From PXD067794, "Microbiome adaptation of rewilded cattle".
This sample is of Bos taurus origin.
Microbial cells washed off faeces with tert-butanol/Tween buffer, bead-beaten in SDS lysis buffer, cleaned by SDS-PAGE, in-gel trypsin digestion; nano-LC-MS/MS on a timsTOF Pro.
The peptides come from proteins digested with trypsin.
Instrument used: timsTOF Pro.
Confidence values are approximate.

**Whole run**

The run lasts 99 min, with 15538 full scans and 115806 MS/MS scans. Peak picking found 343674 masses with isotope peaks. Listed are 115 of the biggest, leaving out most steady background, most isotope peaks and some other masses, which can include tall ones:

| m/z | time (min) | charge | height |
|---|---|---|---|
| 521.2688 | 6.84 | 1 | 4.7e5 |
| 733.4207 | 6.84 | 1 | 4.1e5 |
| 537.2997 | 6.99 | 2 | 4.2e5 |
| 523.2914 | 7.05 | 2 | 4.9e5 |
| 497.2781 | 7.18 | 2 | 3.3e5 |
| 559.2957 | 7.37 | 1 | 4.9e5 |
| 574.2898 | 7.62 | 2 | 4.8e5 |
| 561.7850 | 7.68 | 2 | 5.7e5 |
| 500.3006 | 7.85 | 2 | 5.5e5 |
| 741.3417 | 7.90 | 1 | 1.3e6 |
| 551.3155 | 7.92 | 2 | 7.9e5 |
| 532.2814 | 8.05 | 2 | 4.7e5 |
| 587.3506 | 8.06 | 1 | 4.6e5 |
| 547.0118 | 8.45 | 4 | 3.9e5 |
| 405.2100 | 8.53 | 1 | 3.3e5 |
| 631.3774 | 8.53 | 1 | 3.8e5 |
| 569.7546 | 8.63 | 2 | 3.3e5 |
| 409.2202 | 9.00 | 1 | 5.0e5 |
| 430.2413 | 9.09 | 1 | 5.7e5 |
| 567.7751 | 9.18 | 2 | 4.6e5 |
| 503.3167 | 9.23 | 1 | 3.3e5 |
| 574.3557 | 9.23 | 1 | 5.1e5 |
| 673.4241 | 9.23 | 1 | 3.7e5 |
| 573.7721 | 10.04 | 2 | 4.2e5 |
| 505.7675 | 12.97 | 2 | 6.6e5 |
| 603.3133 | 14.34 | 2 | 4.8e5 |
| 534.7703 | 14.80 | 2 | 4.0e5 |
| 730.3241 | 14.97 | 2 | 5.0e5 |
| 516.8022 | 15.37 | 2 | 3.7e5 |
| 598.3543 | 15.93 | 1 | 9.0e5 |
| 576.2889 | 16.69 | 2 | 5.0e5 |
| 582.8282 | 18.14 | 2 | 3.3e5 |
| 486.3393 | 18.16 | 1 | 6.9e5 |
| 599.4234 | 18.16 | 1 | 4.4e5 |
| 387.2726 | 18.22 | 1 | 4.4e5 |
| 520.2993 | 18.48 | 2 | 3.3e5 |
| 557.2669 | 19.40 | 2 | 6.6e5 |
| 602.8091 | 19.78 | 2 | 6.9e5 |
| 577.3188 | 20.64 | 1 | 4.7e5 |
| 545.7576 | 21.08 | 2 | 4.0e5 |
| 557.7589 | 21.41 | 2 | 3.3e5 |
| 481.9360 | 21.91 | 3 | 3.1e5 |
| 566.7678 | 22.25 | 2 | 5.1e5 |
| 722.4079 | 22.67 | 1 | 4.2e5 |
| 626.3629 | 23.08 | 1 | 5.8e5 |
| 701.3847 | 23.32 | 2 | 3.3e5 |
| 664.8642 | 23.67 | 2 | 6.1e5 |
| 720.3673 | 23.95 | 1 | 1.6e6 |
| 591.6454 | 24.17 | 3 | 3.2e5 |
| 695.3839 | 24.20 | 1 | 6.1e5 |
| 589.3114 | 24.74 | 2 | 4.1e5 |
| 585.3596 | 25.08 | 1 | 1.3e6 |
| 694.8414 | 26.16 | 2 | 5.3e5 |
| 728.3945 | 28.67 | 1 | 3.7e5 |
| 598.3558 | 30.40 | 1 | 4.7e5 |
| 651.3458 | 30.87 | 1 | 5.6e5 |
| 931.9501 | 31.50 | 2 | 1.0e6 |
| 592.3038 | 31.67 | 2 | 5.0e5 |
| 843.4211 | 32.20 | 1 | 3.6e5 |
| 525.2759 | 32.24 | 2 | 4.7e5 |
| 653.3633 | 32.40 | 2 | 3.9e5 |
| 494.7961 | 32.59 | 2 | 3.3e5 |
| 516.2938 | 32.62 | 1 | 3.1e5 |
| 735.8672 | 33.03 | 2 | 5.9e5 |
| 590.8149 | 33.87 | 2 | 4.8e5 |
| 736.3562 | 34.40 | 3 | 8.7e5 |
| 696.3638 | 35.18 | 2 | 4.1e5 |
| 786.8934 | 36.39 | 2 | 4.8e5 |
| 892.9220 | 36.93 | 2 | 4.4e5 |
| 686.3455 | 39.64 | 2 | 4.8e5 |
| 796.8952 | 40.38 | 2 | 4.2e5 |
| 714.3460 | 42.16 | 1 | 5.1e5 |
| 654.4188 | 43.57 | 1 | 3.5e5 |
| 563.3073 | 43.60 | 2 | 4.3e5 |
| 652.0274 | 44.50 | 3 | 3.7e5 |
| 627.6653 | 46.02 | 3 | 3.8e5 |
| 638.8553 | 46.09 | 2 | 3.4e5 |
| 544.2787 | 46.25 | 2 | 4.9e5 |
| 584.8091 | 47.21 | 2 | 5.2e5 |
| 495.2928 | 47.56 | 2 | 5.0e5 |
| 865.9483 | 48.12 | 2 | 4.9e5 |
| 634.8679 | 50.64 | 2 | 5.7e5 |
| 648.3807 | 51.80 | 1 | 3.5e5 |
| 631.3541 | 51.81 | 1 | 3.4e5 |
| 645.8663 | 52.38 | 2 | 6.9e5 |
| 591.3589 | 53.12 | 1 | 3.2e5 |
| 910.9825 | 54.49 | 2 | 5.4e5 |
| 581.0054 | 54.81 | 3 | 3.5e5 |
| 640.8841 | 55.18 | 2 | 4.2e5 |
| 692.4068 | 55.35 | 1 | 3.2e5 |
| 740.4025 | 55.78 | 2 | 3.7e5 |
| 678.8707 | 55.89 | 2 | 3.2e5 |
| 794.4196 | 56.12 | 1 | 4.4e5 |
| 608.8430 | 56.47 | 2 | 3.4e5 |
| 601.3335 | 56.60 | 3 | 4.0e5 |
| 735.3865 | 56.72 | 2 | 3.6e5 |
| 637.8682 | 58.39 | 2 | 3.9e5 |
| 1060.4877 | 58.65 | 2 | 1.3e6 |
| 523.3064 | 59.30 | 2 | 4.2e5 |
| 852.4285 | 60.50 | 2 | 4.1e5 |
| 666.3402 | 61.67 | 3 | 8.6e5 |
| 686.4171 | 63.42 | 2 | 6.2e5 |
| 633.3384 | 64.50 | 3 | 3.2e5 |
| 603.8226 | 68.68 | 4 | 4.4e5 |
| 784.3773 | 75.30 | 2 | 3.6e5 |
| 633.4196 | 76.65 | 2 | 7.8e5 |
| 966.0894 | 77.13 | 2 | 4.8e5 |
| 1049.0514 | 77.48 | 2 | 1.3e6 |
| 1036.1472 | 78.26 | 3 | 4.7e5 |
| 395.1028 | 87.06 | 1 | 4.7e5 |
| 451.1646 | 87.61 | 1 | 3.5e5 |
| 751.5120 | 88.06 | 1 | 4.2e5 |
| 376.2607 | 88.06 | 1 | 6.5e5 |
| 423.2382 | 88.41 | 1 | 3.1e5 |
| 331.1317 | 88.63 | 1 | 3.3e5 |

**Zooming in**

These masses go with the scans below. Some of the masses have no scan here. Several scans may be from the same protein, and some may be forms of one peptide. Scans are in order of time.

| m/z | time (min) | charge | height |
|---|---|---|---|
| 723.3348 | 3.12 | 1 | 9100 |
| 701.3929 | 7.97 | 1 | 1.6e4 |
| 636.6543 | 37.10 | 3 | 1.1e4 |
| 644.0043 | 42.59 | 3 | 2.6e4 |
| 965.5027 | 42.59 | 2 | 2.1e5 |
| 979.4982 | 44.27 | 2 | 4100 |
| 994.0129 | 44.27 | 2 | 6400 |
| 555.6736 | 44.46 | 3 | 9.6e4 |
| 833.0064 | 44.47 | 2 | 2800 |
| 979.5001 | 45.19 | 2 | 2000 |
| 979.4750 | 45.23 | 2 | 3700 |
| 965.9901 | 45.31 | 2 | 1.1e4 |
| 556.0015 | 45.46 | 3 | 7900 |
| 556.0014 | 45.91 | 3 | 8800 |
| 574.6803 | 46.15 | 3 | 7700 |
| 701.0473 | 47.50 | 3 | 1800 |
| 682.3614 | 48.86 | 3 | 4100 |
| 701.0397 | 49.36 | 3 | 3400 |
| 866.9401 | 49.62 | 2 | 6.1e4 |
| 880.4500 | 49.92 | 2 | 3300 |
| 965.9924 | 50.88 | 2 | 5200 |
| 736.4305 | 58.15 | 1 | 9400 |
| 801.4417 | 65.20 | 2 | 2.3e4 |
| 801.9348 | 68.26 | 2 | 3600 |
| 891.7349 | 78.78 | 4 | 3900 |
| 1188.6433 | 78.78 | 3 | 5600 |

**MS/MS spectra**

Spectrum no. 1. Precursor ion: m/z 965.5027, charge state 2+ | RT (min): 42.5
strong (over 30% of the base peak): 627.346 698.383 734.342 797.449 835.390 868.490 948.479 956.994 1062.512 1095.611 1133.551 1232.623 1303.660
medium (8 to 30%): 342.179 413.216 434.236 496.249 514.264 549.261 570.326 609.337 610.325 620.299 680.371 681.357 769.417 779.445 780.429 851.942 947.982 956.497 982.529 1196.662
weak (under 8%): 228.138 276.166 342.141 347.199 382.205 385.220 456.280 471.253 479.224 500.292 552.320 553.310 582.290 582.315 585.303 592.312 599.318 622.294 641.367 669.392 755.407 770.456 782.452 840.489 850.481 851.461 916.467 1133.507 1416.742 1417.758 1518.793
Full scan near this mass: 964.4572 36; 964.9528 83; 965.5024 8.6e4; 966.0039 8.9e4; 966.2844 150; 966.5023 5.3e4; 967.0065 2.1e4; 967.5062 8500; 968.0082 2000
Explained peaks: 276.166: y2 +TR | 347.199: y3 +A | 434.236: y4 +S | 549.261: y5 +D | 620.299: y6 +A | 734.342: y7 +N | 835.390: y8 +T | 948.479: y9 +I | 1062.512: y10 +N | 1133.551: y11 +A | 1232.623: y12 +V | 1303.660: y13 +A | 1416.742: y14 +L | 851.942: y17++ +NAT | 228.138: b2 +VQ | 342.179: b3 +N | 413.216: b4 +A | 514.264: b5 +T | 627.346: b6 +L | 698.383: b7 +A | 797.449: b8 +V | 868.490: b9 +A | 982.529: b10 +N | 1095.611: b11 +I | 1196.662: b12 +T | 496.249: b5-H2O | 609.337: b6-H2O | 610.325: b6-NH3 | 680.371: b7-H2O | 681.357: b7-NH3 | 779.445: b8-H2O | 780.429: b8-NH3 | 850.481: b9-H2O | 851.461: b9-NH3 | 385.220: a4 | 840.489: a9 | 956.497: p-H2O++ | 956.994: p-NH3++
Candidates, best first:
  VQNATLAVANITNADSATR, probability 99%
Source protein: STOM protein (STOM, A8E4P3)

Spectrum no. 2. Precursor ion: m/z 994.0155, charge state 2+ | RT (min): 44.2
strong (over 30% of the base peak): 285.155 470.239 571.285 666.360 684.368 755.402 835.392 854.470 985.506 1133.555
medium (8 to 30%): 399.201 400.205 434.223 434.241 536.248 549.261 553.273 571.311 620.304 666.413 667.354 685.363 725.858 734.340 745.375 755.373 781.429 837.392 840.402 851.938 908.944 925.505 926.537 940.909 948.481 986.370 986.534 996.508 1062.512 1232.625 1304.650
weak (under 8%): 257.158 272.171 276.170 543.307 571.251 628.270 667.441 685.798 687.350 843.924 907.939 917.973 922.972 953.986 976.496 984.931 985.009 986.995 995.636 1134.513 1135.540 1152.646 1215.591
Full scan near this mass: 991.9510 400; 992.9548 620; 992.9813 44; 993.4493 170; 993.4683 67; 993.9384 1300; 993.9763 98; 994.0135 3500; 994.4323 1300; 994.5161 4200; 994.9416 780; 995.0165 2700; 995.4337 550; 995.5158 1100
Against scan 1, the neutral mass is about 57.03 Da heavier. Recurring here: that scan's y6, y7, y8, y9, y10, y11, y12 and y17++. Moved by the same mass: that scan's b3 to 399.201, b4 to 470.239, b5 to 571.285, b6 to 684.368, b7 to 755.402.
Explained peaks: 276.170: y2 +TR | 434.241: y4 +SA | 549.261: y5 +D | 620.304: y6 +A | 734.340: y7 +N | 835.392: y8 +T | 948.481: y9 +I | 1062.512: y10 +N | 1133.555: y11 +A | 1232.625: y12 +V | 851.938: y17++ | 285.155: b2 +(cam)-VQ | 399.201: b3 +N | 470.239: b4 +A | 571.285: b5 +T | 684.368: b6 +L | 755.402: b7 +A | 854.470: b8 +V | 925.505: b9 +A | 1152.646: b11 +NI | 1215.591: y12-NH3 | 553.273: b5-H2O | 666.360: b6-H2O | 257.158: a2 | 985.009: p-H2O++ | 985.506: p-NH3++
Candidates, best first:
  (cam)-VQNATLAVANITNADSATR, probability 75%
Source protein: STOM protein (STOM, A8E4P3), if the peptide is right

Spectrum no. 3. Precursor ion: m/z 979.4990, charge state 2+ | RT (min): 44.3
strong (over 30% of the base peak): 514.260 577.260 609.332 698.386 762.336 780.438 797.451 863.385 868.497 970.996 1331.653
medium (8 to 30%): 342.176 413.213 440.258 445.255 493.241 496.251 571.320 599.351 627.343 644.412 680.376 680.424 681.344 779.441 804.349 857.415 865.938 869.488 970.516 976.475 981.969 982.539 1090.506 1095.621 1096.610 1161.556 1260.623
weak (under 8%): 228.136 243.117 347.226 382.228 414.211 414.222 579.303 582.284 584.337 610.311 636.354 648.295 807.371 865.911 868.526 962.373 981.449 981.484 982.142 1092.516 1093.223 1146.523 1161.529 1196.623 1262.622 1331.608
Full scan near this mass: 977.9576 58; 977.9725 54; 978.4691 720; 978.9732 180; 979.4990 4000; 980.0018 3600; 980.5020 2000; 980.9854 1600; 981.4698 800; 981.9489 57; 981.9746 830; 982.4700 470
Compared with scan 1, this peptide measures about 27.99 Da heavier. Recurring here: scan 1's b4, b5, b6, b7, b8, b9, b10 and b11. Moved by the same mass: scan 1's y5 to 577.260, y6 to 648.295, y7 to 762.336, y8 to 863.385, y9 to 976.475.
Explained peaks: 577.260: y5 | 648.295: y6 +A | 762.336: y7 +N | 863.385: y8 +T | 976.475: y9 +I | 1090.506: y10 +N | 1161.556: y11 +A | 1260.623: y12 +V | 1331.653: y13 +A | 865.938: y17++ | 228.136: b2 +VQ | 342.176: b3 +N | 413.213: b4 +A | 514.260: b5 +T | 627.343: b6 +L | 698.386: b7 +A | 797.451: b8 +V | 868.497: b9 +A | 982.539: b10 +N | 1095.621: b11 +I | 857.415: y17-NH3++ | 496.251: b5-H2O | 609.332: b6-H2O | 610.311: b6-NH3 | 680.376: b7-H2O | 681.344: b7-NH3 | 779.441: b8-H2O | 780.438: b8-NH3 | 599.351: a6 | 970.996: p-NH3++
Candidates, best first:
  VQNATLAVANITNADS(fo)ATR, probability 55%
  VQNATLAVANITNADSAT(fo)R, probability 30%
The site of the modification is ambiguous.
Source protein: STOM protein (STOM, A8E4P3)

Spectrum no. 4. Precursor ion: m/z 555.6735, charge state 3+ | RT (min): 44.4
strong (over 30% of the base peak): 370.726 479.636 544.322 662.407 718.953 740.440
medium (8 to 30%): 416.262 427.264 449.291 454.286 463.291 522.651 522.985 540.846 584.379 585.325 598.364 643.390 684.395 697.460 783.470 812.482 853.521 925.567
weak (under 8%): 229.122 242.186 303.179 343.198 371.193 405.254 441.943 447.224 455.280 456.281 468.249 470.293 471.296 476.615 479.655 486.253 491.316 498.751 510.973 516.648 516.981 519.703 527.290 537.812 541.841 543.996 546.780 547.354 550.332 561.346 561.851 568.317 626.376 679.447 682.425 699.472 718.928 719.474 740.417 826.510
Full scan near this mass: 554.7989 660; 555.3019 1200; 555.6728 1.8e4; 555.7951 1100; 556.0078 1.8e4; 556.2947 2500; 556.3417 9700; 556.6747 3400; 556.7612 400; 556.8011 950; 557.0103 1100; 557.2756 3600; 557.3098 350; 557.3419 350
Explained peaks: 303.179: y2 +QR | 416.262: y3 +L | 544.322: y4 +Q | 643.390: y5 +V | 740.440: y6 +P | 370.726: y6++ | 853.521: y7 +L | 427.264: y7++ | 491.316: y8++ +K | 540.846: y9++ +V | 598.364: y10++ +D | 662.407: y11++ +K | 441.943: y11+++ | 718.953: y12++ +I | 479.636: y12+++ | 783.470: y13++ +E | 522.651: y13+++ | 229.122: b2 +VE | 470.293: b4 +IK | 585.325: b5 +D | 684.395: b6 +V | 812.482: b7 +K | 925.567: b8 +L | 463.291: b8++ | 561.346: b10++ +PV | 527.290: y4-NH3 | 454.286: b8-H2O++ | 242.186: IK internal | 343.198: KDV internal | 456.281: IKDV internal | 471.296: KDVK internal | 486.253: EIKD internal | 522.985: y13+++ isotope | 561.851: b10++ isotope
Candidates, best first:
  VEIKDVKLPVQLQR, probability 99%
Source protein: STOM protein (STOM, A8E4P3)

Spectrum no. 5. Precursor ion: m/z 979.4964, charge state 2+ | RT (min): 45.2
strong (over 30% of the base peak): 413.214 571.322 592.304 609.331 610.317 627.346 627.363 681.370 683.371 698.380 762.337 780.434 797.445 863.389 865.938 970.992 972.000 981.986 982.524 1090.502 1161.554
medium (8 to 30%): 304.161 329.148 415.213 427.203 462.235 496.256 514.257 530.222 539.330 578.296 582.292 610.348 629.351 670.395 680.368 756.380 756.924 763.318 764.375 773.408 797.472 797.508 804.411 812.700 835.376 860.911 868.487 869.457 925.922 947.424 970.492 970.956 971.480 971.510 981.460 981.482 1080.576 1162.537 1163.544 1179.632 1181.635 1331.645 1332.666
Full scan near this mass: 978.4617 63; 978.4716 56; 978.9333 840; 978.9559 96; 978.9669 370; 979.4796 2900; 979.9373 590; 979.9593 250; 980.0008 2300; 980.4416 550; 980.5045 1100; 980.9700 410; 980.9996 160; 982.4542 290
Relative to scan 1, the neutral mass is about 27.99 Da heavier. Shared peaks include scan 1's b4, b5, b6, b7, b8, b9 and b10. Shifted by that mass: scan 1's y2 to 304.161, y4 to 462.235, y7 to 762.337, y8 to 863.389, y10 to 1090.502.
Explained peaks: 304.161: y2 +T(fo)R | 462.235: y4 +SA | 762.337: y7 +NAD | 863.389: y8 +T | 1090.502: y10 +NI | 1161.554: y11 +A | 1331.645: y13 +AV | 773.408: y15++ +TL | 865.938: y17++ +NA | 413.214: b4 | 514.257: b5 +T | 627.346: b6 +L | 698.380: b7 +A | 797.445: b8 +V | 868.487: b9 +A | 982.524: b10 +N | 496.256: b5-H2O | 609.331: b6-H2O | 610.317: b6-NH3 | 680.368: b7-H2O | 681.370: b7-NH3 | 780.434: b8-NH3 | 1179.632: b12-NH3 | 970.492: p-H2O++ | 970.992: p-NH3++
Candidates, best first:
  VQNATLAVANITNADSAT(fo)R, probability 50%
  VQNATLAVANITNADS(fo)ATR, probability 35%
The site of the modification is ambiguous.
Source protein: STOM protein (STOM, A8E4P3)

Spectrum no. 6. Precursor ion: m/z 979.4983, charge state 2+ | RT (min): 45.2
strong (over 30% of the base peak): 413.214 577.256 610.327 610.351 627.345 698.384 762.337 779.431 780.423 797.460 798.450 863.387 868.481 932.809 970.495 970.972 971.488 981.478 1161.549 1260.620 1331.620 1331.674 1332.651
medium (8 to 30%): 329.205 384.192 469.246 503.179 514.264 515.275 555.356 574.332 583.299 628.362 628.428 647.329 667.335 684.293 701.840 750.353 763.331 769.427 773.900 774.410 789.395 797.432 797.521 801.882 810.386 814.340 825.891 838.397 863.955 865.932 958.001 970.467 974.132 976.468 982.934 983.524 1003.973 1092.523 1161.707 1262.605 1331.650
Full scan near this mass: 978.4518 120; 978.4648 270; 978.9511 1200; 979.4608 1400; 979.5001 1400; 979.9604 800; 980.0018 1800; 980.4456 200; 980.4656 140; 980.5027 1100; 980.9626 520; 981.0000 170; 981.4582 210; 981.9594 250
Against scan 1, the neutral mass is about 27.99 Da heavier. Shared peaks include that scan's b4, b5, b6, b7, b8 and b9. Shifted by that mass: that scan's y5 to 577.256, y7 to 762.337, y8 to 863.387, y9 to 976.468, y11 to 1161.549.
Explained peaks: 577.256: y5 | 762.337: y7 +NA | 863.387: y8 +T | 976.468: y9 +I | 1161.549: y11 +AN | 1260.620: y12 +V | 1331.650: y13 +A | 865.932: y17++ | 413.214: b4 | 514.264: b5 +T | 627.345: b6 +L | 698.384: b7 +A | 797.460: b8 +V | 868.481: b9 +A | 610.327: b6-NH3 | 779.431: b8-H2O | 780.423: b8-NH3 | 970.495: p-H2O++
Candidates, best first:
  VQNATLAVANITNADS(fo)ATR, probability 55%
  VQNATLAVANITNADSAT(fo)R, probability 30%
The site of the modification is ambiguous.
Source protein: STOM protein (STOM, A8E4P3)

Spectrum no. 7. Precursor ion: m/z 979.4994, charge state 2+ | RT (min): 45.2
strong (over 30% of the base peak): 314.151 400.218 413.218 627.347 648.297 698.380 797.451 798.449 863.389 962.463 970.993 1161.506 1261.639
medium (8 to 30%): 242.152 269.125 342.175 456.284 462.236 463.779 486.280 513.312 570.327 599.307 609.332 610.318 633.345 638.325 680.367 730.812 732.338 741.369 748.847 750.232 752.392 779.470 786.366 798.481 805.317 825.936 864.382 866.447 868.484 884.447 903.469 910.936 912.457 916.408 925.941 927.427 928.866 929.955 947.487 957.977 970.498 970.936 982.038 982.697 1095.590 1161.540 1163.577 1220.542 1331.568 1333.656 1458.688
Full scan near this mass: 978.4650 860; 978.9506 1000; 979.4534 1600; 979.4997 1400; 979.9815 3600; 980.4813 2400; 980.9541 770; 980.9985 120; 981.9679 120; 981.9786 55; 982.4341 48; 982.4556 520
Against scan 1, this peptide measures about 27.99 Da heavier. Shared peaks include that scan's b3, b4, b6, b7, b8 and b9. Moved by the same mass: that scan's y4 to 462.236, y6 to 648.297, y8 to 863.389, y11 to 1161.540.
Explained peaks: 462.236: y4 | 648.297: y6 +AD | 863.389: y8 +TN | 1161.540: y11 +ANI | 929.955: y18++ | 342.175: b3 +VQN | 413.218: b4 +A | 627.347: b6 +TL | 698.380: b7 +A | 797.451: b8 +V | 868.484: b9 +A | 609.332: b6-H2O | 610.318: b6-NH3 | 680.367: b7-H2O | 970.498: p-H2O++ | 970.993: p-NH3++ | 242.152: AVA internal | 400.218: NATL internal
Candidates, best first:
  VQNATLAVANITNADS(fo)ATR, probability 55%
  VQNATLAVANITNADSAT(fo)R, probability 30%
The site of the modification is ambiguous.
Source protein: STOM protein (STOM, A8E4P3)

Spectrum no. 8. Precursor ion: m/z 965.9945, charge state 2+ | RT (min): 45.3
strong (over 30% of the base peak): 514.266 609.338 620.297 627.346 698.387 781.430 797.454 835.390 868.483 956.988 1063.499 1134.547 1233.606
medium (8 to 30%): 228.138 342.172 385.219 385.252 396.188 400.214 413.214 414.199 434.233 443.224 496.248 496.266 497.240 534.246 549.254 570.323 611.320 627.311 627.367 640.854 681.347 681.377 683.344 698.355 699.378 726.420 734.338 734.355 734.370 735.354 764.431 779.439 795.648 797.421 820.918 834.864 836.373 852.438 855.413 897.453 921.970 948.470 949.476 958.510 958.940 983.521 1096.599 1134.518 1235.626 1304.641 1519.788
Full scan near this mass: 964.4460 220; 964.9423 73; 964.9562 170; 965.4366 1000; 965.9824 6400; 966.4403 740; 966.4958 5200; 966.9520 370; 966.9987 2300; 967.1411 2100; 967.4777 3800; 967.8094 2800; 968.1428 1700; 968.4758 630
Compared with scan 1, this peptide measures about 0.98 Da heavier. Shared peaks include scan 1's b8, b9, y4, y5, y6, y7, y8 and y9. Moved by the same mass: that scan's b10 to 983.521, b11 to 1096.599, y10 to 1063.499, y11 to 1134.547, y12 to 1233.606.
Explained peaks: 434.233: y4 | 549.254: y5 +D | 620.297: y6 +A | 734.338: y7 +N | 835.390: y8 +T | 948.470: y9 +I | 1063.499: y10 +N(deam) | 1134.547: y11 +A | 1233.606: y12 +V | 1304.641: y13 +A | 852.438: y17++ | 228.138: b2 +VQ | 342.172: b3 +N | 413.214: b4 +A | 514.266: b5 +T | 627.346: b6 +L | 698.387: b7 +A | 797.454: b8 +V | 868.483: b9 +A | 983.521: b10 +N(deam) | 1096.599: b11 +I | 396.188: b4-NH3 | 496.248: b5-H2O | 497.240: b5-NH3 | 609.338: b6-H2O | 681.347: b7-NH3 | 779.439: b8-H2O | 385.219: a4 | 956.988: p-H2O++ | 949.476: y9 isotope
Candidates, best first:
  VQNATLAVAN(deam)ITNADSATR, probability 99%
Source protein: STOM protein (STOM, A8E4P3)

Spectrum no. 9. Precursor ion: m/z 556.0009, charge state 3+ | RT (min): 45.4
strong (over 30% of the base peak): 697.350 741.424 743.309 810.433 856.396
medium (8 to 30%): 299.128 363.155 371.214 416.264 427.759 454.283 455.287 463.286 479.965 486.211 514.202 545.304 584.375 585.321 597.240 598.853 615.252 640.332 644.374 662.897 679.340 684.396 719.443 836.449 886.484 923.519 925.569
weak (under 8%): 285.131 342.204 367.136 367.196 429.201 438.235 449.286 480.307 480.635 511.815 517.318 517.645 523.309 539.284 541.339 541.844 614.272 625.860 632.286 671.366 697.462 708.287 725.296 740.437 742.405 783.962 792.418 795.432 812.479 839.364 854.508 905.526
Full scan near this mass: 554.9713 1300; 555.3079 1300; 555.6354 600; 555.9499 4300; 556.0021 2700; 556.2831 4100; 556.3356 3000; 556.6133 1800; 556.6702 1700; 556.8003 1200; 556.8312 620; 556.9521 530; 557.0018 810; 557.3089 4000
Compared with scan 4, the neutral mass is about 0.98 Da heavier. Shared peaks include scan 4's b5, b6, b7, b8, b8++ and y3. Shifted by that mass, divided by the ion's charge: that scan's y4 to 545.304, y5 to 644.374, y6 to 741.424, y6++ to 371.214, y7 to 854.508.
Explained peaks: 416.264: y3 +LQR | 545.304: y4 +Q(deam) | 644.374: y5 +V | 741.424: y6 +P | 371.214: y6++ | 854.508: y7 +L | 427.759: y7++ | 541.339: y9++ +VK | 598.853: y10++ +D | 662.897: y11++ +K | 719.443: y12++ +I | 479.965: y12+++ | 783.962: y13++ +E | 342.204: b3 +VEI | 585.321: b5 +KD | 684.396: b6 +V | 812.479: b7 +K | 925.569: b8 +L | 463.286: b8++ | 511.815: b9++ +P | 625.860: b11++ +VQ(deam) | 454.283: b8-H2O++ | 541.844: y9++ isotope
Candidates, best first:
  VEIKDVKLPVQ(deam)LQR, probability 95%
Source protein: STOM protein (STOM, A8E4P3)

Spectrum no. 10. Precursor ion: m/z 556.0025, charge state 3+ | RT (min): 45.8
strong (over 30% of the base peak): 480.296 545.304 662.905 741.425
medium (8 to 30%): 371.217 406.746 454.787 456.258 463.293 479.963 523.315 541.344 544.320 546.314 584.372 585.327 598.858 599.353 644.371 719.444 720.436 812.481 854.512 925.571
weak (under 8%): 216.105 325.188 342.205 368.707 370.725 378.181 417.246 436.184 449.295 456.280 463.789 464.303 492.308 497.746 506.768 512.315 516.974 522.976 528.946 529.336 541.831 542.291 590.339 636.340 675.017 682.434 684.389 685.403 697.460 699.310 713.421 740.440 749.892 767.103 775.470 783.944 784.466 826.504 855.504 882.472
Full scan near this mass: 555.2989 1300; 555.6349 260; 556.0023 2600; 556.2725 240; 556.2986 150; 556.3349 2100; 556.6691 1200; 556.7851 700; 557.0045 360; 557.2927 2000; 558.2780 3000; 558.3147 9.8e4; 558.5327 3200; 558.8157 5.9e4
The same precursor as scan 9 and at about the same time. A modification may sit on another residue here, which would move the fragments between the two sites. Recurring here: scan 9's y6, y6++, y7, y9++, y10++, y11++, y12++ and y12+++.
Explained peaks: 417.246: y3 +LQ(deam)R | 545.304: y4 +Q | 644.371: y5 +V | 741.425: y6 +P | 371.217: y6++ | 854.512: y7 +L | 541.344: y9++ +VK | 598.858: y10++ +D | 662.905: y11++ +K | 719.444: y12++ +I | 479.963: y12+++ | 522.976: y13+++ +E | 342.205: b3 +VEI | 585.327: b5 +KD | 684.389: b6 +V | 812.481: b7 +K | 406.746: b7++ | 925.571: b8 +L | 463.293: b8++ | 590.339: y10-NH3++ | 325.188: PVQ internal | 456.280: IKDV internal | 480.296: y12+++ isotope | 523.315: y13+++ isotope
Candidates, best first:
  VEIKDVKLPVQLQ(deam)R, probability 90%
  VEIKDVKLPVQ(deam)LQR, probability 5%
The site of the modification is ambiguous.
Source protein: STOM protein (STOM, A8E4P3)

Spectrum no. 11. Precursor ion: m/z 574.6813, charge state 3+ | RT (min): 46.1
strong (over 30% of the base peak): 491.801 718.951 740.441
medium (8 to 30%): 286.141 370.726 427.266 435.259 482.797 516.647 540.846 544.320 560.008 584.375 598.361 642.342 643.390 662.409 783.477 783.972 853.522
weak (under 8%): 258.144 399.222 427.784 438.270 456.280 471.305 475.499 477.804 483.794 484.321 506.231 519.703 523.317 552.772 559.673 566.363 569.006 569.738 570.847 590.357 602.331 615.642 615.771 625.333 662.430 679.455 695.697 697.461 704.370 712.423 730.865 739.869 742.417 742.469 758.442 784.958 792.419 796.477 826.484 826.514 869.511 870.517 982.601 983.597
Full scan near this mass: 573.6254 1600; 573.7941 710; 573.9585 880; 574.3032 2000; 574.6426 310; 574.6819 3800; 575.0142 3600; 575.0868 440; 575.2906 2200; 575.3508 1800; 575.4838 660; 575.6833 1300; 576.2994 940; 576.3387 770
Against scan 4, the neutral mass is about 57.02 Da heavier. Recurring here: that scan's y6++, y7, y7++, y9++, y10++, y11++, y12++ and y13++. Shifted by that mass, divided by the ion's charge: that scan's b2 to 286.141, b5 to 642.342, b7 to 869.511, b8 to 982.601, b8++ to 491.801.
Explained peaks: 544.320: y4 | 643.390: y5 +V | 740.441: y6 +P | 370.726: y6++ | 853.522: y7 +L | 427.266: y7++ | 540.846: y9++ +VK | 598.361: y10++ +D | 662.409: y11++ +K | 718.951: y12++ +I | 783.477: y13++ +E | 286.141: b2 +(cam)-VE | 399.222: b3 +I | 642.342: b5 +KD | 869.511: b7 +VK | 435.259: b7++ | 982.601: b8 +L | 491.801: b8++ | 482.797: b8-H2O++ | 258.144: a2 | 569.006: p-NH3+++ | 438.270: LPVQ internal | 456.280: IKDV internal | 783.972: y13++ isotope | 870.517: b7 isotope
Candidates, best first:
  (cam)-VEIKDVKLPVQLQR, probability 85%
Source protein: STOM protein (STOM, A8E4P3)

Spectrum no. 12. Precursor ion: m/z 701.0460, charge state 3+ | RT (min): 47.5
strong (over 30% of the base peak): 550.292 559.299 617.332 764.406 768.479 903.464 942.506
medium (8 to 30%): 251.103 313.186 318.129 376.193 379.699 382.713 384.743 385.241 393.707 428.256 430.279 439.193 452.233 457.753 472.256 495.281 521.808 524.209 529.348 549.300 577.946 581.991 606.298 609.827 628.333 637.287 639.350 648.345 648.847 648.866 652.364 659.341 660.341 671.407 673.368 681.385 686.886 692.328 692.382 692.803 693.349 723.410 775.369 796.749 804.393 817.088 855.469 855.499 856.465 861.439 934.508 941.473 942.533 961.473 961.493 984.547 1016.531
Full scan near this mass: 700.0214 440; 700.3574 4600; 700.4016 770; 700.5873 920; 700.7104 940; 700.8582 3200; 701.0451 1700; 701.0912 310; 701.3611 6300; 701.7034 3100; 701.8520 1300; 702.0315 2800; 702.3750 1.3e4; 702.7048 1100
Explained peaks: 529.348: y4 | 671.407: y6 +AA | 768.479: y7 +P | 384.743: y7++ | 855.499: y8 +S | 428.256: y8++ | 984.547: y9 +E | 804.393: b7 | 903.464: b8 +V | 452.233: b8++ | 1016.531: b9 +I | 559.299: b10++ +T | 639.350: b6-H2O | 550.292: b10-H2O++ | 313.186: ALQ internal | 318.129: TES internal
Candidates, best first:
  (cam)-ALKEASM(ox)VITESPAALQLR, probability 20%
  ALK(cam)EASM(ox)VITESPAALQLR, probability 10%
The site of the modification is ambiguous.
Source protein: STOM protein (STOM, A8E4P3), if the peptide is right

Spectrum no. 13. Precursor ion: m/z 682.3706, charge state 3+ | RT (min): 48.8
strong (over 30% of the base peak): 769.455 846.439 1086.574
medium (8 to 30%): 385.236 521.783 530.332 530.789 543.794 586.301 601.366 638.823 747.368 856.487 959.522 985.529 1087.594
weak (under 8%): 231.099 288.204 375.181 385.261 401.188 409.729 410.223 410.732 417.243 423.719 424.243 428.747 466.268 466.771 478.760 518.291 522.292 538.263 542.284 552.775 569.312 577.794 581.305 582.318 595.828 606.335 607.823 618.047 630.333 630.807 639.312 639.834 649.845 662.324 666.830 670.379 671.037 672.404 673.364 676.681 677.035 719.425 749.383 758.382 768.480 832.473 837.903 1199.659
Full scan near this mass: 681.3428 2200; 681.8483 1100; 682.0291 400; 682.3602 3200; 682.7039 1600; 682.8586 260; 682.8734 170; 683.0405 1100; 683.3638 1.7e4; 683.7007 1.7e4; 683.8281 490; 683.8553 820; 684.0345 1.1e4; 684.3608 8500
Explained peaks: 288.204: y2 +LR | 417.243: y3 +Q(deam) | 530.332: y4 +L | 601.366: y5 +A | 672.404: y6 +A | 769.455: y7 +P | 385.236: y7++ | 856.487: y8 +S | 428.747: y8++ | 985.529: y9 +E | 1086.574: y10 +T | 543.794: y10++ | 1199.659: y11 +I | 747.368: b7 | 846.439: b8 +V | 423.719: b8++ | 959.522: b9 +I | 530.789: b10++ +T | 638.823: b12++ +ES | 758.382: b15++ +PAA | 582.318: b6-H2O | 521.783: b10-H2O++ | 586.301: b11-H2O++ | 749.383: b15-H2O++ | 231.099: TE internal
Candidates, best first:
  ALKEASM(ox)VITESPAALQ(deam)LR, probability 98%
Source protein: STOM protein (STOM, A8E4P3)

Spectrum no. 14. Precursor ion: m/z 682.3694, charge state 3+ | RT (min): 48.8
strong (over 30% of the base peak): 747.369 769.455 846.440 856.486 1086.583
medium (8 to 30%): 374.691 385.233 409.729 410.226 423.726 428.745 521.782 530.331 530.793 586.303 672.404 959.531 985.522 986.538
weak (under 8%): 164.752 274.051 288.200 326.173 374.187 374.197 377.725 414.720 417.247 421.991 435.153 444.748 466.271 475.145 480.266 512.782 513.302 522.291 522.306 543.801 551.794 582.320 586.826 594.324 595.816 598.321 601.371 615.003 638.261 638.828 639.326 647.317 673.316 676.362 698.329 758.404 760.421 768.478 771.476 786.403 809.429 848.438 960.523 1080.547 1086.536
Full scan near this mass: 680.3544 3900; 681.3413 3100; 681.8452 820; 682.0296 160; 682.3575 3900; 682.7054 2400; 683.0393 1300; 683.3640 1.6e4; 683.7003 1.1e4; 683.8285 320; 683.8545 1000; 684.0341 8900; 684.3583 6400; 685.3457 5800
Same precursor as scan 13 and at about the same time. Recurring here: that scan's y6, y7, y7++, y8, y8++, y9, y10 and y10++.
Explained peaks: 288.200: y2 +LR | 417.247: y3 +Q(deam) | 530.331: y4 +L | 601.371: y5 +A | 672.404: y6 +A | 769.455: y7 +P | 385.233: y7++ | 856.486: y8 +S | 428.745: y8++ | 985.522: y9 +E | 1086.583: y10 +T | 543.801: y10++ | 513.302: b5 | 747.369: b7 +SM(ox) | 374.187: b7++ | 846.440: b8 +V | 423.726: b8++ | 959.531: b9 +I | 480.266: b9++ | 530.793: b10++ +T | 638.828: b12++ +ES | 758.404: b15++ +PAA | 582.320: b6-H2O | 414.720: b8-H2O++ | 521.782: b10-H2O++ | 586.303: b11-H2O++ | 676.362: p-H2O+++ | 435.153: EASM(ox) internal | 639.326: b12++ isotope
Candidates, best first:
  ALKEASM(ox)VITESPAALQ(deam)LR, probability 98%
Source protein: STOM protein (STOM, A8E4P3)

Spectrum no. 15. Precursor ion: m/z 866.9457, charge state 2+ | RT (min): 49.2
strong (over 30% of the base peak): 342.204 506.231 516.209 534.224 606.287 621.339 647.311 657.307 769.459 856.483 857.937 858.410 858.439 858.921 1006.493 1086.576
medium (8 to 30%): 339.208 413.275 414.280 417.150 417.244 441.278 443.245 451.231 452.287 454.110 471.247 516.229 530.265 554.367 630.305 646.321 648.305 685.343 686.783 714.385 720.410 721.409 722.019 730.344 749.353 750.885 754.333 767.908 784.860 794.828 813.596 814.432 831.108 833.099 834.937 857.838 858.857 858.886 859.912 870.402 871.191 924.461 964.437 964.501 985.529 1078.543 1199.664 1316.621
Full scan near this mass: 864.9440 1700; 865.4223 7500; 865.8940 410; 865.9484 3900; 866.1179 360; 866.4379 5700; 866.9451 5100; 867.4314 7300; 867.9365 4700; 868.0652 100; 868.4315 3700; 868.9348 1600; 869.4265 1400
Relative to scan 14, this peptide measures about 312.21 Da lighter. Shared peaks include scan 14's y3, y7, y8, y9 and y10. Moved by the same mass: that scan's b8 to 534.224 (b5 here), b9 to 647.311 (b6 here).
Explained peaks: 417.244: y3 +Q(deam)LR | 769.459: y7 | 856.483: y8 +S | 985.529: y9 +E | 1086.576: y10 +T | 1199.664: y11 +I | 534.224: b5 | 647.311: b6 +I | 964.437: b9 +TES | 1316.621: b13 | 714.385: y13-H2O++ | 417.150: b4-H2O | 516.209: b5-H2O | 730.344: b7-H2O | 506.231: a5 | 834.937: p-CH4SO++ | 857.937: p-H2O++ | 858.439: p-NH3++
Candidates, best first:
  EASM(ox)VITESPAALQ(deam)LR, probability 80%
Source protein: STOM protein (STOM, A8E4P3), if the peptide is right

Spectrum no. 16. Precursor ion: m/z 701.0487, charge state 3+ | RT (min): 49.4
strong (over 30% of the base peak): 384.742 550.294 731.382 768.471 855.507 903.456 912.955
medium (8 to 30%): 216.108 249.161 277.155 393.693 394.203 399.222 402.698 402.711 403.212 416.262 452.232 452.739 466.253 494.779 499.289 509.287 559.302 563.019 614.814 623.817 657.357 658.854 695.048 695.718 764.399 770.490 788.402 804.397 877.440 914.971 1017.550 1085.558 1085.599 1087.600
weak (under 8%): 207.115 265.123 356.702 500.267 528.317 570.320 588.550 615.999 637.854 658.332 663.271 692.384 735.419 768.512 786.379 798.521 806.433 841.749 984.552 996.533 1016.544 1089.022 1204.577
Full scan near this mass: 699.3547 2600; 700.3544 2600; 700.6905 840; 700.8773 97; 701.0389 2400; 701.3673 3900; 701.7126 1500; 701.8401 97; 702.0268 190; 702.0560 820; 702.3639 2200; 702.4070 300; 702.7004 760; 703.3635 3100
Explained peaks: 416.262: y3 +QLR | 768.471: y7 | 384.742: y7++ | 855.507: y8 +S | 984.552: y9 +E | 1085.599: y10 +T | 499.289: b4 | 570.320: b5 +A | 657.357: b6 +S | 804.397: b7 +M(ox) | 402.698: b7++ | 903.456: b8 +V | 452.232: b8++ | 1016.544: b9 +I | 559.302: b10++ +T | 623.817: b11++ +E | 277.155: b5-NH3++ | 786.379: b7-H2O | 393.693: b7-H2O++ | 500.267: b9-NH3++ | 550.294: b10-H2O++ | 614.814: b11-H2O++ | 658.332: b12-H2O++ | 695.048: p-H2O+++
Candidates, best first:
  (cam)-ALKEASM(ox)VITESPAALQLR, probability 50%
  ALK(cam)EASM(ox)VITESPAALQLR, probability 15%
The site of the modification is ambiguous.
Source protein: STOM protein (STOM, A8E4P3), if the peptide is right

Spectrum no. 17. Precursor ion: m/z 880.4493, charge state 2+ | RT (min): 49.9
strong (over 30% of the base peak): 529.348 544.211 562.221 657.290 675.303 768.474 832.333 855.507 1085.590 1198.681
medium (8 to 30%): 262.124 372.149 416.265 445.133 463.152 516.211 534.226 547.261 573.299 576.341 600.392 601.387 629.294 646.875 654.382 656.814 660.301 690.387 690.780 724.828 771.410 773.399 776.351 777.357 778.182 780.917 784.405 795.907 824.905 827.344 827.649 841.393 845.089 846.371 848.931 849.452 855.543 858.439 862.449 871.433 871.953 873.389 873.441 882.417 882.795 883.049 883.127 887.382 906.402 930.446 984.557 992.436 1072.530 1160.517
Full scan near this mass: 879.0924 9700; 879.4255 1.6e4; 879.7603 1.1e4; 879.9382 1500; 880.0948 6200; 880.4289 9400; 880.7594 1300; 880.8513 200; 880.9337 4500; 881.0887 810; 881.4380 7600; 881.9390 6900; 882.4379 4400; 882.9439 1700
Explained peaks: 416.265: y3 +QLR | 529.348: y4 +L | 600.392: y5 +A | 768.474: y7 +PA | 855.507: y8 +S | 984.557: y9 +E | 1085.590: y10 +T | 1198.681: y11 +I | 463.152: b4 | 562.221: b5 +V | 675.303: b6 +I | 776.351: b7 +T | 992.436: b9 +ES | 1160.517: b11 +PA | 771.410: y14-H2O++ | 544.211: b5-H2O | 657.290: b6-H2O | 841.393: b8-CH4SO | 887.382: b8-H2O | 534.226: a5 | 871.433: p-H2O++ | 777.357: b7 isotope
Candidates, best first:
  EAS(fo)M(ox)VITESPAALQLR, probability 65%
  (fo)-EASM(ox)VITESPAALQLR, probability 25%
The site of the modification is ambiguous.
Source protein: STOM protein (STOM, A8E4P3)

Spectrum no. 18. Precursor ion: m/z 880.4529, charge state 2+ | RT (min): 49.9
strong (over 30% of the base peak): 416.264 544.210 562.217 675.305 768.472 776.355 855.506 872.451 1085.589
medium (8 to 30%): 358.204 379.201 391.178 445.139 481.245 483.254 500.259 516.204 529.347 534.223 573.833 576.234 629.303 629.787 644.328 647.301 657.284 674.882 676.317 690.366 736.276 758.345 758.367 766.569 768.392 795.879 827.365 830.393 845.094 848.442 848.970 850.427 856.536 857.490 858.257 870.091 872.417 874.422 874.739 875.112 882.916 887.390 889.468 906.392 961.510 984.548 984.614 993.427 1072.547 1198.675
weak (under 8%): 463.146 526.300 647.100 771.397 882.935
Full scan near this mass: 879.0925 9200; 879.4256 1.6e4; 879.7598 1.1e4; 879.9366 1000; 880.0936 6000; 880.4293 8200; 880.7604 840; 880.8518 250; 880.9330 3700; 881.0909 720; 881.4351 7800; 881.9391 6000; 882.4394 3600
Explained peaks: 416.264: y3 +QLR | 529.347: y4 +L | 768.472: y7 +PAA | 855.506: y8 +S | 984.548: y9 +E | 1085.589: y10 +T | 1198.675: y11 +I | 463.146: b4 | 562.217: b5 +V | 675.305: b6 +I | 776.355: b7 +T | 771.397: y14-H2O++ | 445.139: b4-H2O | 544.210: b5-H2O | 657.284: b6-H2O | 758.345: b7-H2O | 887.390: b8-H2O | 534.223: a5
Candidates, best first:
  EAS(fo)M(ox)VITESPAALQLR, probability 80%
  (fo)-EASM(ox)VITESPAALQLR, probability 10%
The site of the modification is ambiguous.
Source protein: STOM protein (STOM, A8E4P3)

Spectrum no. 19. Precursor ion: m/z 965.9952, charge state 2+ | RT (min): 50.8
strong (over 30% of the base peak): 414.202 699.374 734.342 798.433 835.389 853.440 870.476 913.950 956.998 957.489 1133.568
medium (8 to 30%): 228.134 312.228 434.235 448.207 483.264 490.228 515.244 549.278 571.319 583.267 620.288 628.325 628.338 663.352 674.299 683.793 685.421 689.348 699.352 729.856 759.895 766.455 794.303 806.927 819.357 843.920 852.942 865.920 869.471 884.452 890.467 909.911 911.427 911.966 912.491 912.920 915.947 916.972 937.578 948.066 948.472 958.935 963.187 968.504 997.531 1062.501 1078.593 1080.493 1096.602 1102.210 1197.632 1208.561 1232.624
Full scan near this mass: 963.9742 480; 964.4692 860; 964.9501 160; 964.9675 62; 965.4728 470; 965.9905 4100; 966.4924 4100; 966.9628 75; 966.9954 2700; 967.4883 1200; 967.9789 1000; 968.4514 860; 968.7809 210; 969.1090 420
The same precursor as scan 8, but 6 min later. A modification may sit on another residue here, which would move the fragments between the two sites. The peaks in common include that scan's b2, b11, y4, y6, y7, y8 and y9.
Explained peaks: 434.235: y4 | 620.288: y6 +AD | 734.342: y7 +N | 835.389: y8 +T | 948.472: y9 +I | 1062.501: y10 +N | 1133.568: y11 +A | 1232.624: y12 +V | 228.134: b2 +VQ | 414.202: b4 +N(deam)A | 515.244: b5 +T | 628.325: b6 +L | 699.374: b7 +A | 798.433: b8 +V | 869.471: b9 +A | 1096.602: b11 +NI | 1197.632: b12 +T | 843.920: y17-NH3++ | 1078.593: b11-H2O | 956.998: p-H2O++ | 957.489: p-NH3++
Candidates, best first:
  VQN(deam)ATLAVANITNADSATR, probability 90%
  VQ(deam)NATLAVANITNADSATR, probability 5%
The site of the modification is ambiguous.
Source protein: STOM protein (STOM, A8E4P3)

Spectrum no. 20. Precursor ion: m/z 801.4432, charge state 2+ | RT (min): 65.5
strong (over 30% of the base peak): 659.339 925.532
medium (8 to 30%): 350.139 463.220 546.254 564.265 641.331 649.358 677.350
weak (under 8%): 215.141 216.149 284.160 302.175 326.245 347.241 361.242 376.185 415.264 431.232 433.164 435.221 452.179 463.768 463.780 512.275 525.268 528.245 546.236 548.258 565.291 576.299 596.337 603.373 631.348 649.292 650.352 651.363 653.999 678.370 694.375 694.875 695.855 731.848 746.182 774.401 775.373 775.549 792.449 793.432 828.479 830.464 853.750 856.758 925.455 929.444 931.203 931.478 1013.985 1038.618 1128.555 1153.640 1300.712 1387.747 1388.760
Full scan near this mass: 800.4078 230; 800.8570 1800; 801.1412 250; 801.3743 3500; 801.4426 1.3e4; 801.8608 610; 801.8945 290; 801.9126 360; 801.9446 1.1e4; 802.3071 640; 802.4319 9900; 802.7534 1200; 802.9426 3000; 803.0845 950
Explained peaks: 361.242: y3 +LTK | 603.373: y5 +EI | 828.479: y7 +PQ | 925.532: y8 +P | 1038.618: y9 +I | 1153.640: y10 +D | 1300.712: y11 +F | 1387.747: y12 +S | 694.375: y12++ | 215.141: b2 +TI | 564.265: b5 +SFD | 677.350: b6 +I | 774.401: b7 +P | 1128.555: b10 +PQE | 284.160: b3-H2O | 431.232: b4-H2O | 546.254: b5-H2O | 659.339: b6-H2O | 649.358: a6 | 376.185: FDI internal | 463.220: ISFD internal | 694.875: y12++ isotope | 1388.760: y12 isotope
Candidates, best first:
  TISFDIPPQEILTK, probability 99%
Source protein: STOM protein (STOM, A8E4P3)

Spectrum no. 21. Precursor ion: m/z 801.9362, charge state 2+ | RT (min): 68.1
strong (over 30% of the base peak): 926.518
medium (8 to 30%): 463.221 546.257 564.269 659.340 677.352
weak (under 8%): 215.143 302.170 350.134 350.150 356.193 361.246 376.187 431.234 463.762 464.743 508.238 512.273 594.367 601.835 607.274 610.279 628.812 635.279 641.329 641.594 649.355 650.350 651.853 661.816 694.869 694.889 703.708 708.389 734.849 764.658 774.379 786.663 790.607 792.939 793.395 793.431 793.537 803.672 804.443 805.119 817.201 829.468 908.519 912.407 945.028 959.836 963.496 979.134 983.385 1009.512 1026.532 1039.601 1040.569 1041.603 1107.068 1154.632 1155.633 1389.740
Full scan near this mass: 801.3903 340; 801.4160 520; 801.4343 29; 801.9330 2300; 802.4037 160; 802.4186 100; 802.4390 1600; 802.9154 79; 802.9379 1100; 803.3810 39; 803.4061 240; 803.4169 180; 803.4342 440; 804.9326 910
Against scan 20, this peptide measures about 0.99 Da heavier. The peaks in common include scan 20's b2, b5, b6 and y3. Shifted by that mass, divided by the ion's charge: scan 20's y7 to 829.468, y8 to 926.518, y9 to 1039.601, y10 to 1154.632, y12++ to 694.869.
Explained peaks: 361.246: y3 +LTK | 829.468: y7 | 926.518: y8 +P | 463.762: y8++ | 1039.601: y9 +I | 1154.632: y10 +D | 694.869: y12++ +SF | 215.143: b2 +TI | 302.170: b3 +S | 564.269: b5 +FD | 677.352: b6 +I | 908.519: y8-H2O | 431.234: b4-H2O | 546.257: b5-H2O | 659.340: b6-H2O | 649.355: a6 | 792.939: p-H2O++ | 793.431: p-NH3++ | 350.134: SFD internal | 376.187: FDI internal | 463.221: ISFD internal | 1155.633: y10 isotope
Candidates, best first:
  TISFDIPPQ(deam)EILTK, probability 90%
Source protein: STOM protein (STOM, A8E4P3)

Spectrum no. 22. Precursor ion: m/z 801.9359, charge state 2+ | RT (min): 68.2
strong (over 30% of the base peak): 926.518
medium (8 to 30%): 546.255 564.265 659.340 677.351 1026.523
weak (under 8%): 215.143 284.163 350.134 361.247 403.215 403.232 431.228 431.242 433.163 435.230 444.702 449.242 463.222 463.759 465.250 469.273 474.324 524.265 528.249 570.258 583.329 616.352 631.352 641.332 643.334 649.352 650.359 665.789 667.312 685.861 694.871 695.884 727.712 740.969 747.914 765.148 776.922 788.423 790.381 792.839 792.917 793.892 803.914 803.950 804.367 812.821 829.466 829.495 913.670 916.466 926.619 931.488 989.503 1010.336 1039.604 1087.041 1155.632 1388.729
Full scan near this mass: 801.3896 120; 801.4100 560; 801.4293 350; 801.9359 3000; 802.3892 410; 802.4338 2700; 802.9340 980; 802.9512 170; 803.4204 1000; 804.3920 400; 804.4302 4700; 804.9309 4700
Same precursor as scan 21 and at about the same time. Recurring here: scan 21's b5, b6, y3, y7, y8, y8++, y9 and y12++.
Explained peaks: 361.247: y3 +LTK | 474.324: y4 +I | 829.466: y7 +PQ(deam)E | 926.518: y8 +P | 463.759: y8++ | 1039.604: y9 +I | 1388.729: y12 +SFD | 694.871: y12++ | 215.143: b2 +TI | 449.242: b4 +SF | 564.265: b5 +D | 677.351: b6 +I | 685.861: y12-H2O++ | 284.163: b3-H2O | 431.228: b4-H2O | 546.255: b5-H2O | 659.340: b6-H2O | 649.352: a6 | 792.917: p-H2O++ | 350.134: SFD internal | 463.222: ISFD internal
Candidates, best first:
  TISFDIPPQ(deam)EILTK, probability 95%
Source protein: STOM protein (STOM, A8E4P3)

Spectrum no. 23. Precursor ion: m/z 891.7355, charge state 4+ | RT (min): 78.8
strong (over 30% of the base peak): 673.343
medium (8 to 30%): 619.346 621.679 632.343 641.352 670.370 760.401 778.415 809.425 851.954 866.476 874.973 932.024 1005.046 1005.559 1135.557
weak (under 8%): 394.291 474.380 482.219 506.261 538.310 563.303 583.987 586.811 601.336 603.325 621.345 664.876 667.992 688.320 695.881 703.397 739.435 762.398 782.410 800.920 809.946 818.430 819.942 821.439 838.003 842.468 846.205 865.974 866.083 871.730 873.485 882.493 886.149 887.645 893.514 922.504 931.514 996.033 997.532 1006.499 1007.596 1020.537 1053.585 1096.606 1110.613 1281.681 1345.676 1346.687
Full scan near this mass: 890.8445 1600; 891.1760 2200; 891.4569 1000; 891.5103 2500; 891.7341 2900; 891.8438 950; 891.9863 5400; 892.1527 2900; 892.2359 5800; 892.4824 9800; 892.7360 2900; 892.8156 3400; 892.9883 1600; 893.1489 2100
Explained peaks: 632.343: y6 | 760.401: y7 +Q | 873.485: y8 +L | 1135.557: y10 +DM(ox) | 1345.676: y12 +PI | 673.343: y12++ | 778.415: y14++ +PL | 851.954: y15++ +F | 1096.606: y30+++ | 506.261: b4 | 619.346: b5 +L | 821.439: b7 +TT | 1005.559: b9 +IA | 818.430: b15++ | 874.973: b16++ +I | 931.514: b17++ +I | 1005.046: b18++ +F | 1053.585: b19++ +P | 1281.681: y12-CH4SO | 601.336: b5-H2O | 809.425: b15-H2O++ | 865.974: b16-H2O++ | 922.504: b17-H2O++ | 996.033: b18-H2O++ | 866.476: b16-H2O++ isotope | 1346.687: y12 isotope
Candidates, best first:
  YLQTLTTIAAEKNSTIIFPLPIDM(ox)LQAIM(ox)GPK, probability 99%
Source protein: STOM protein (STOM, A8E4P3)

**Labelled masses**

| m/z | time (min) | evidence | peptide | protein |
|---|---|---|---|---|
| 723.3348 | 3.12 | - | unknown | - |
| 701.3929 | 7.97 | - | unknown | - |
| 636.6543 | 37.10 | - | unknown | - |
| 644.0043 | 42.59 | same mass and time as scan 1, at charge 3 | VQNATLAVANITNADSATR | STOM |
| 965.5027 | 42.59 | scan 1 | VQNATLAVANITNADSATR | STOM |
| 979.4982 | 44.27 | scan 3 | VQNATLAVANITNADS(fo)ATR (site uncertain) | STOM |
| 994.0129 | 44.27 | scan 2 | (cam)-VQNATLAVANITNADSATR (uncertain) | STOM, if the peptide is right |
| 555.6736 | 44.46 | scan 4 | VEIKDVKLPVQLQR | STOM |
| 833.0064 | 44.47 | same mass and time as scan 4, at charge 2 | VEIKDVKLPVQLQR | STOM |
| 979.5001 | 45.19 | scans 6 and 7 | VQNATLAVANITNADS(fo)ATR (site uncertain) | STOM |
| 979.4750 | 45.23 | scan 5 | VQNATLAVANITNADSAT(fo)R (site uncertain) | STOM |
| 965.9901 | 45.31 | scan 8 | VQNATLAVAN(deam)ITNADSATR | STOM |
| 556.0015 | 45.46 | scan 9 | VEIKDVKLPVQ(deam)LQR | STOM |
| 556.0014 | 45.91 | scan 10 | VEIKDVKLPVQLQ(deam)R (site uncertain) | STOM |
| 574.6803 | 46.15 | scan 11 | (cam)-VEIKDVKLPVQLQR | STOM |
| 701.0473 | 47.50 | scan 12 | (cam)-ALKEASM(ox)VITESPAALQLR (only a guess) | STOM, if the peptide is right |
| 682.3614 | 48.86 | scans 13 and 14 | ALKEASM(ox)VITESPAALQ(deam)LR | STOM |
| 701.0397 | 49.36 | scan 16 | (cam)-ALKEASM(ox)VITESPAALQLR (uncertain) | STOM, if the peptide is right |
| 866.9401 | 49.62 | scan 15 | EASM(ox)VITESPAALQ(deam)LR (uncertain) | STOM, if the peptide is right |
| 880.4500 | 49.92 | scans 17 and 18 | EAS(fo)M(ox)VITESPAALQLR (site uncertain) | STOM |
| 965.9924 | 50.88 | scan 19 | VQN(deam)ATLAVANITNADSATR (site uncertain) | STOM |
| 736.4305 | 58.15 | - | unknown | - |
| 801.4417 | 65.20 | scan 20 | TISFDIPPQEILTK | STOM |
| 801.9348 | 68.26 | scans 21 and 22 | TISFDIPPQ(deam)EILTK | STOM |
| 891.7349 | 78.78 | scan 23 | YLQTLTTIAAEKNSTIIFPLPIDM(ox)LQAIM(ox)GPK | STOM |
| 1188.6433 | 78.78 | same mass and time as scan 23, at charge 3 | YLQTLTTIAAEKNSTIIFPLPIDM(ox)LQAIM(ox)GPK | STOM |

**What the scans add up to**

- Scans 1, 3, 4, 5, 6, 7, 8, 9, 10, 11, 13, 14, 17, 18, 19, 20, 21, 22 and 23: 6 peptides of STOM protein (STOM, A8E4P3). These scans cover residues 98-111, 126-144, 192-205 and 233-283 of its 284 residues. Scans 2, 12, 15 and 16 may belong here too.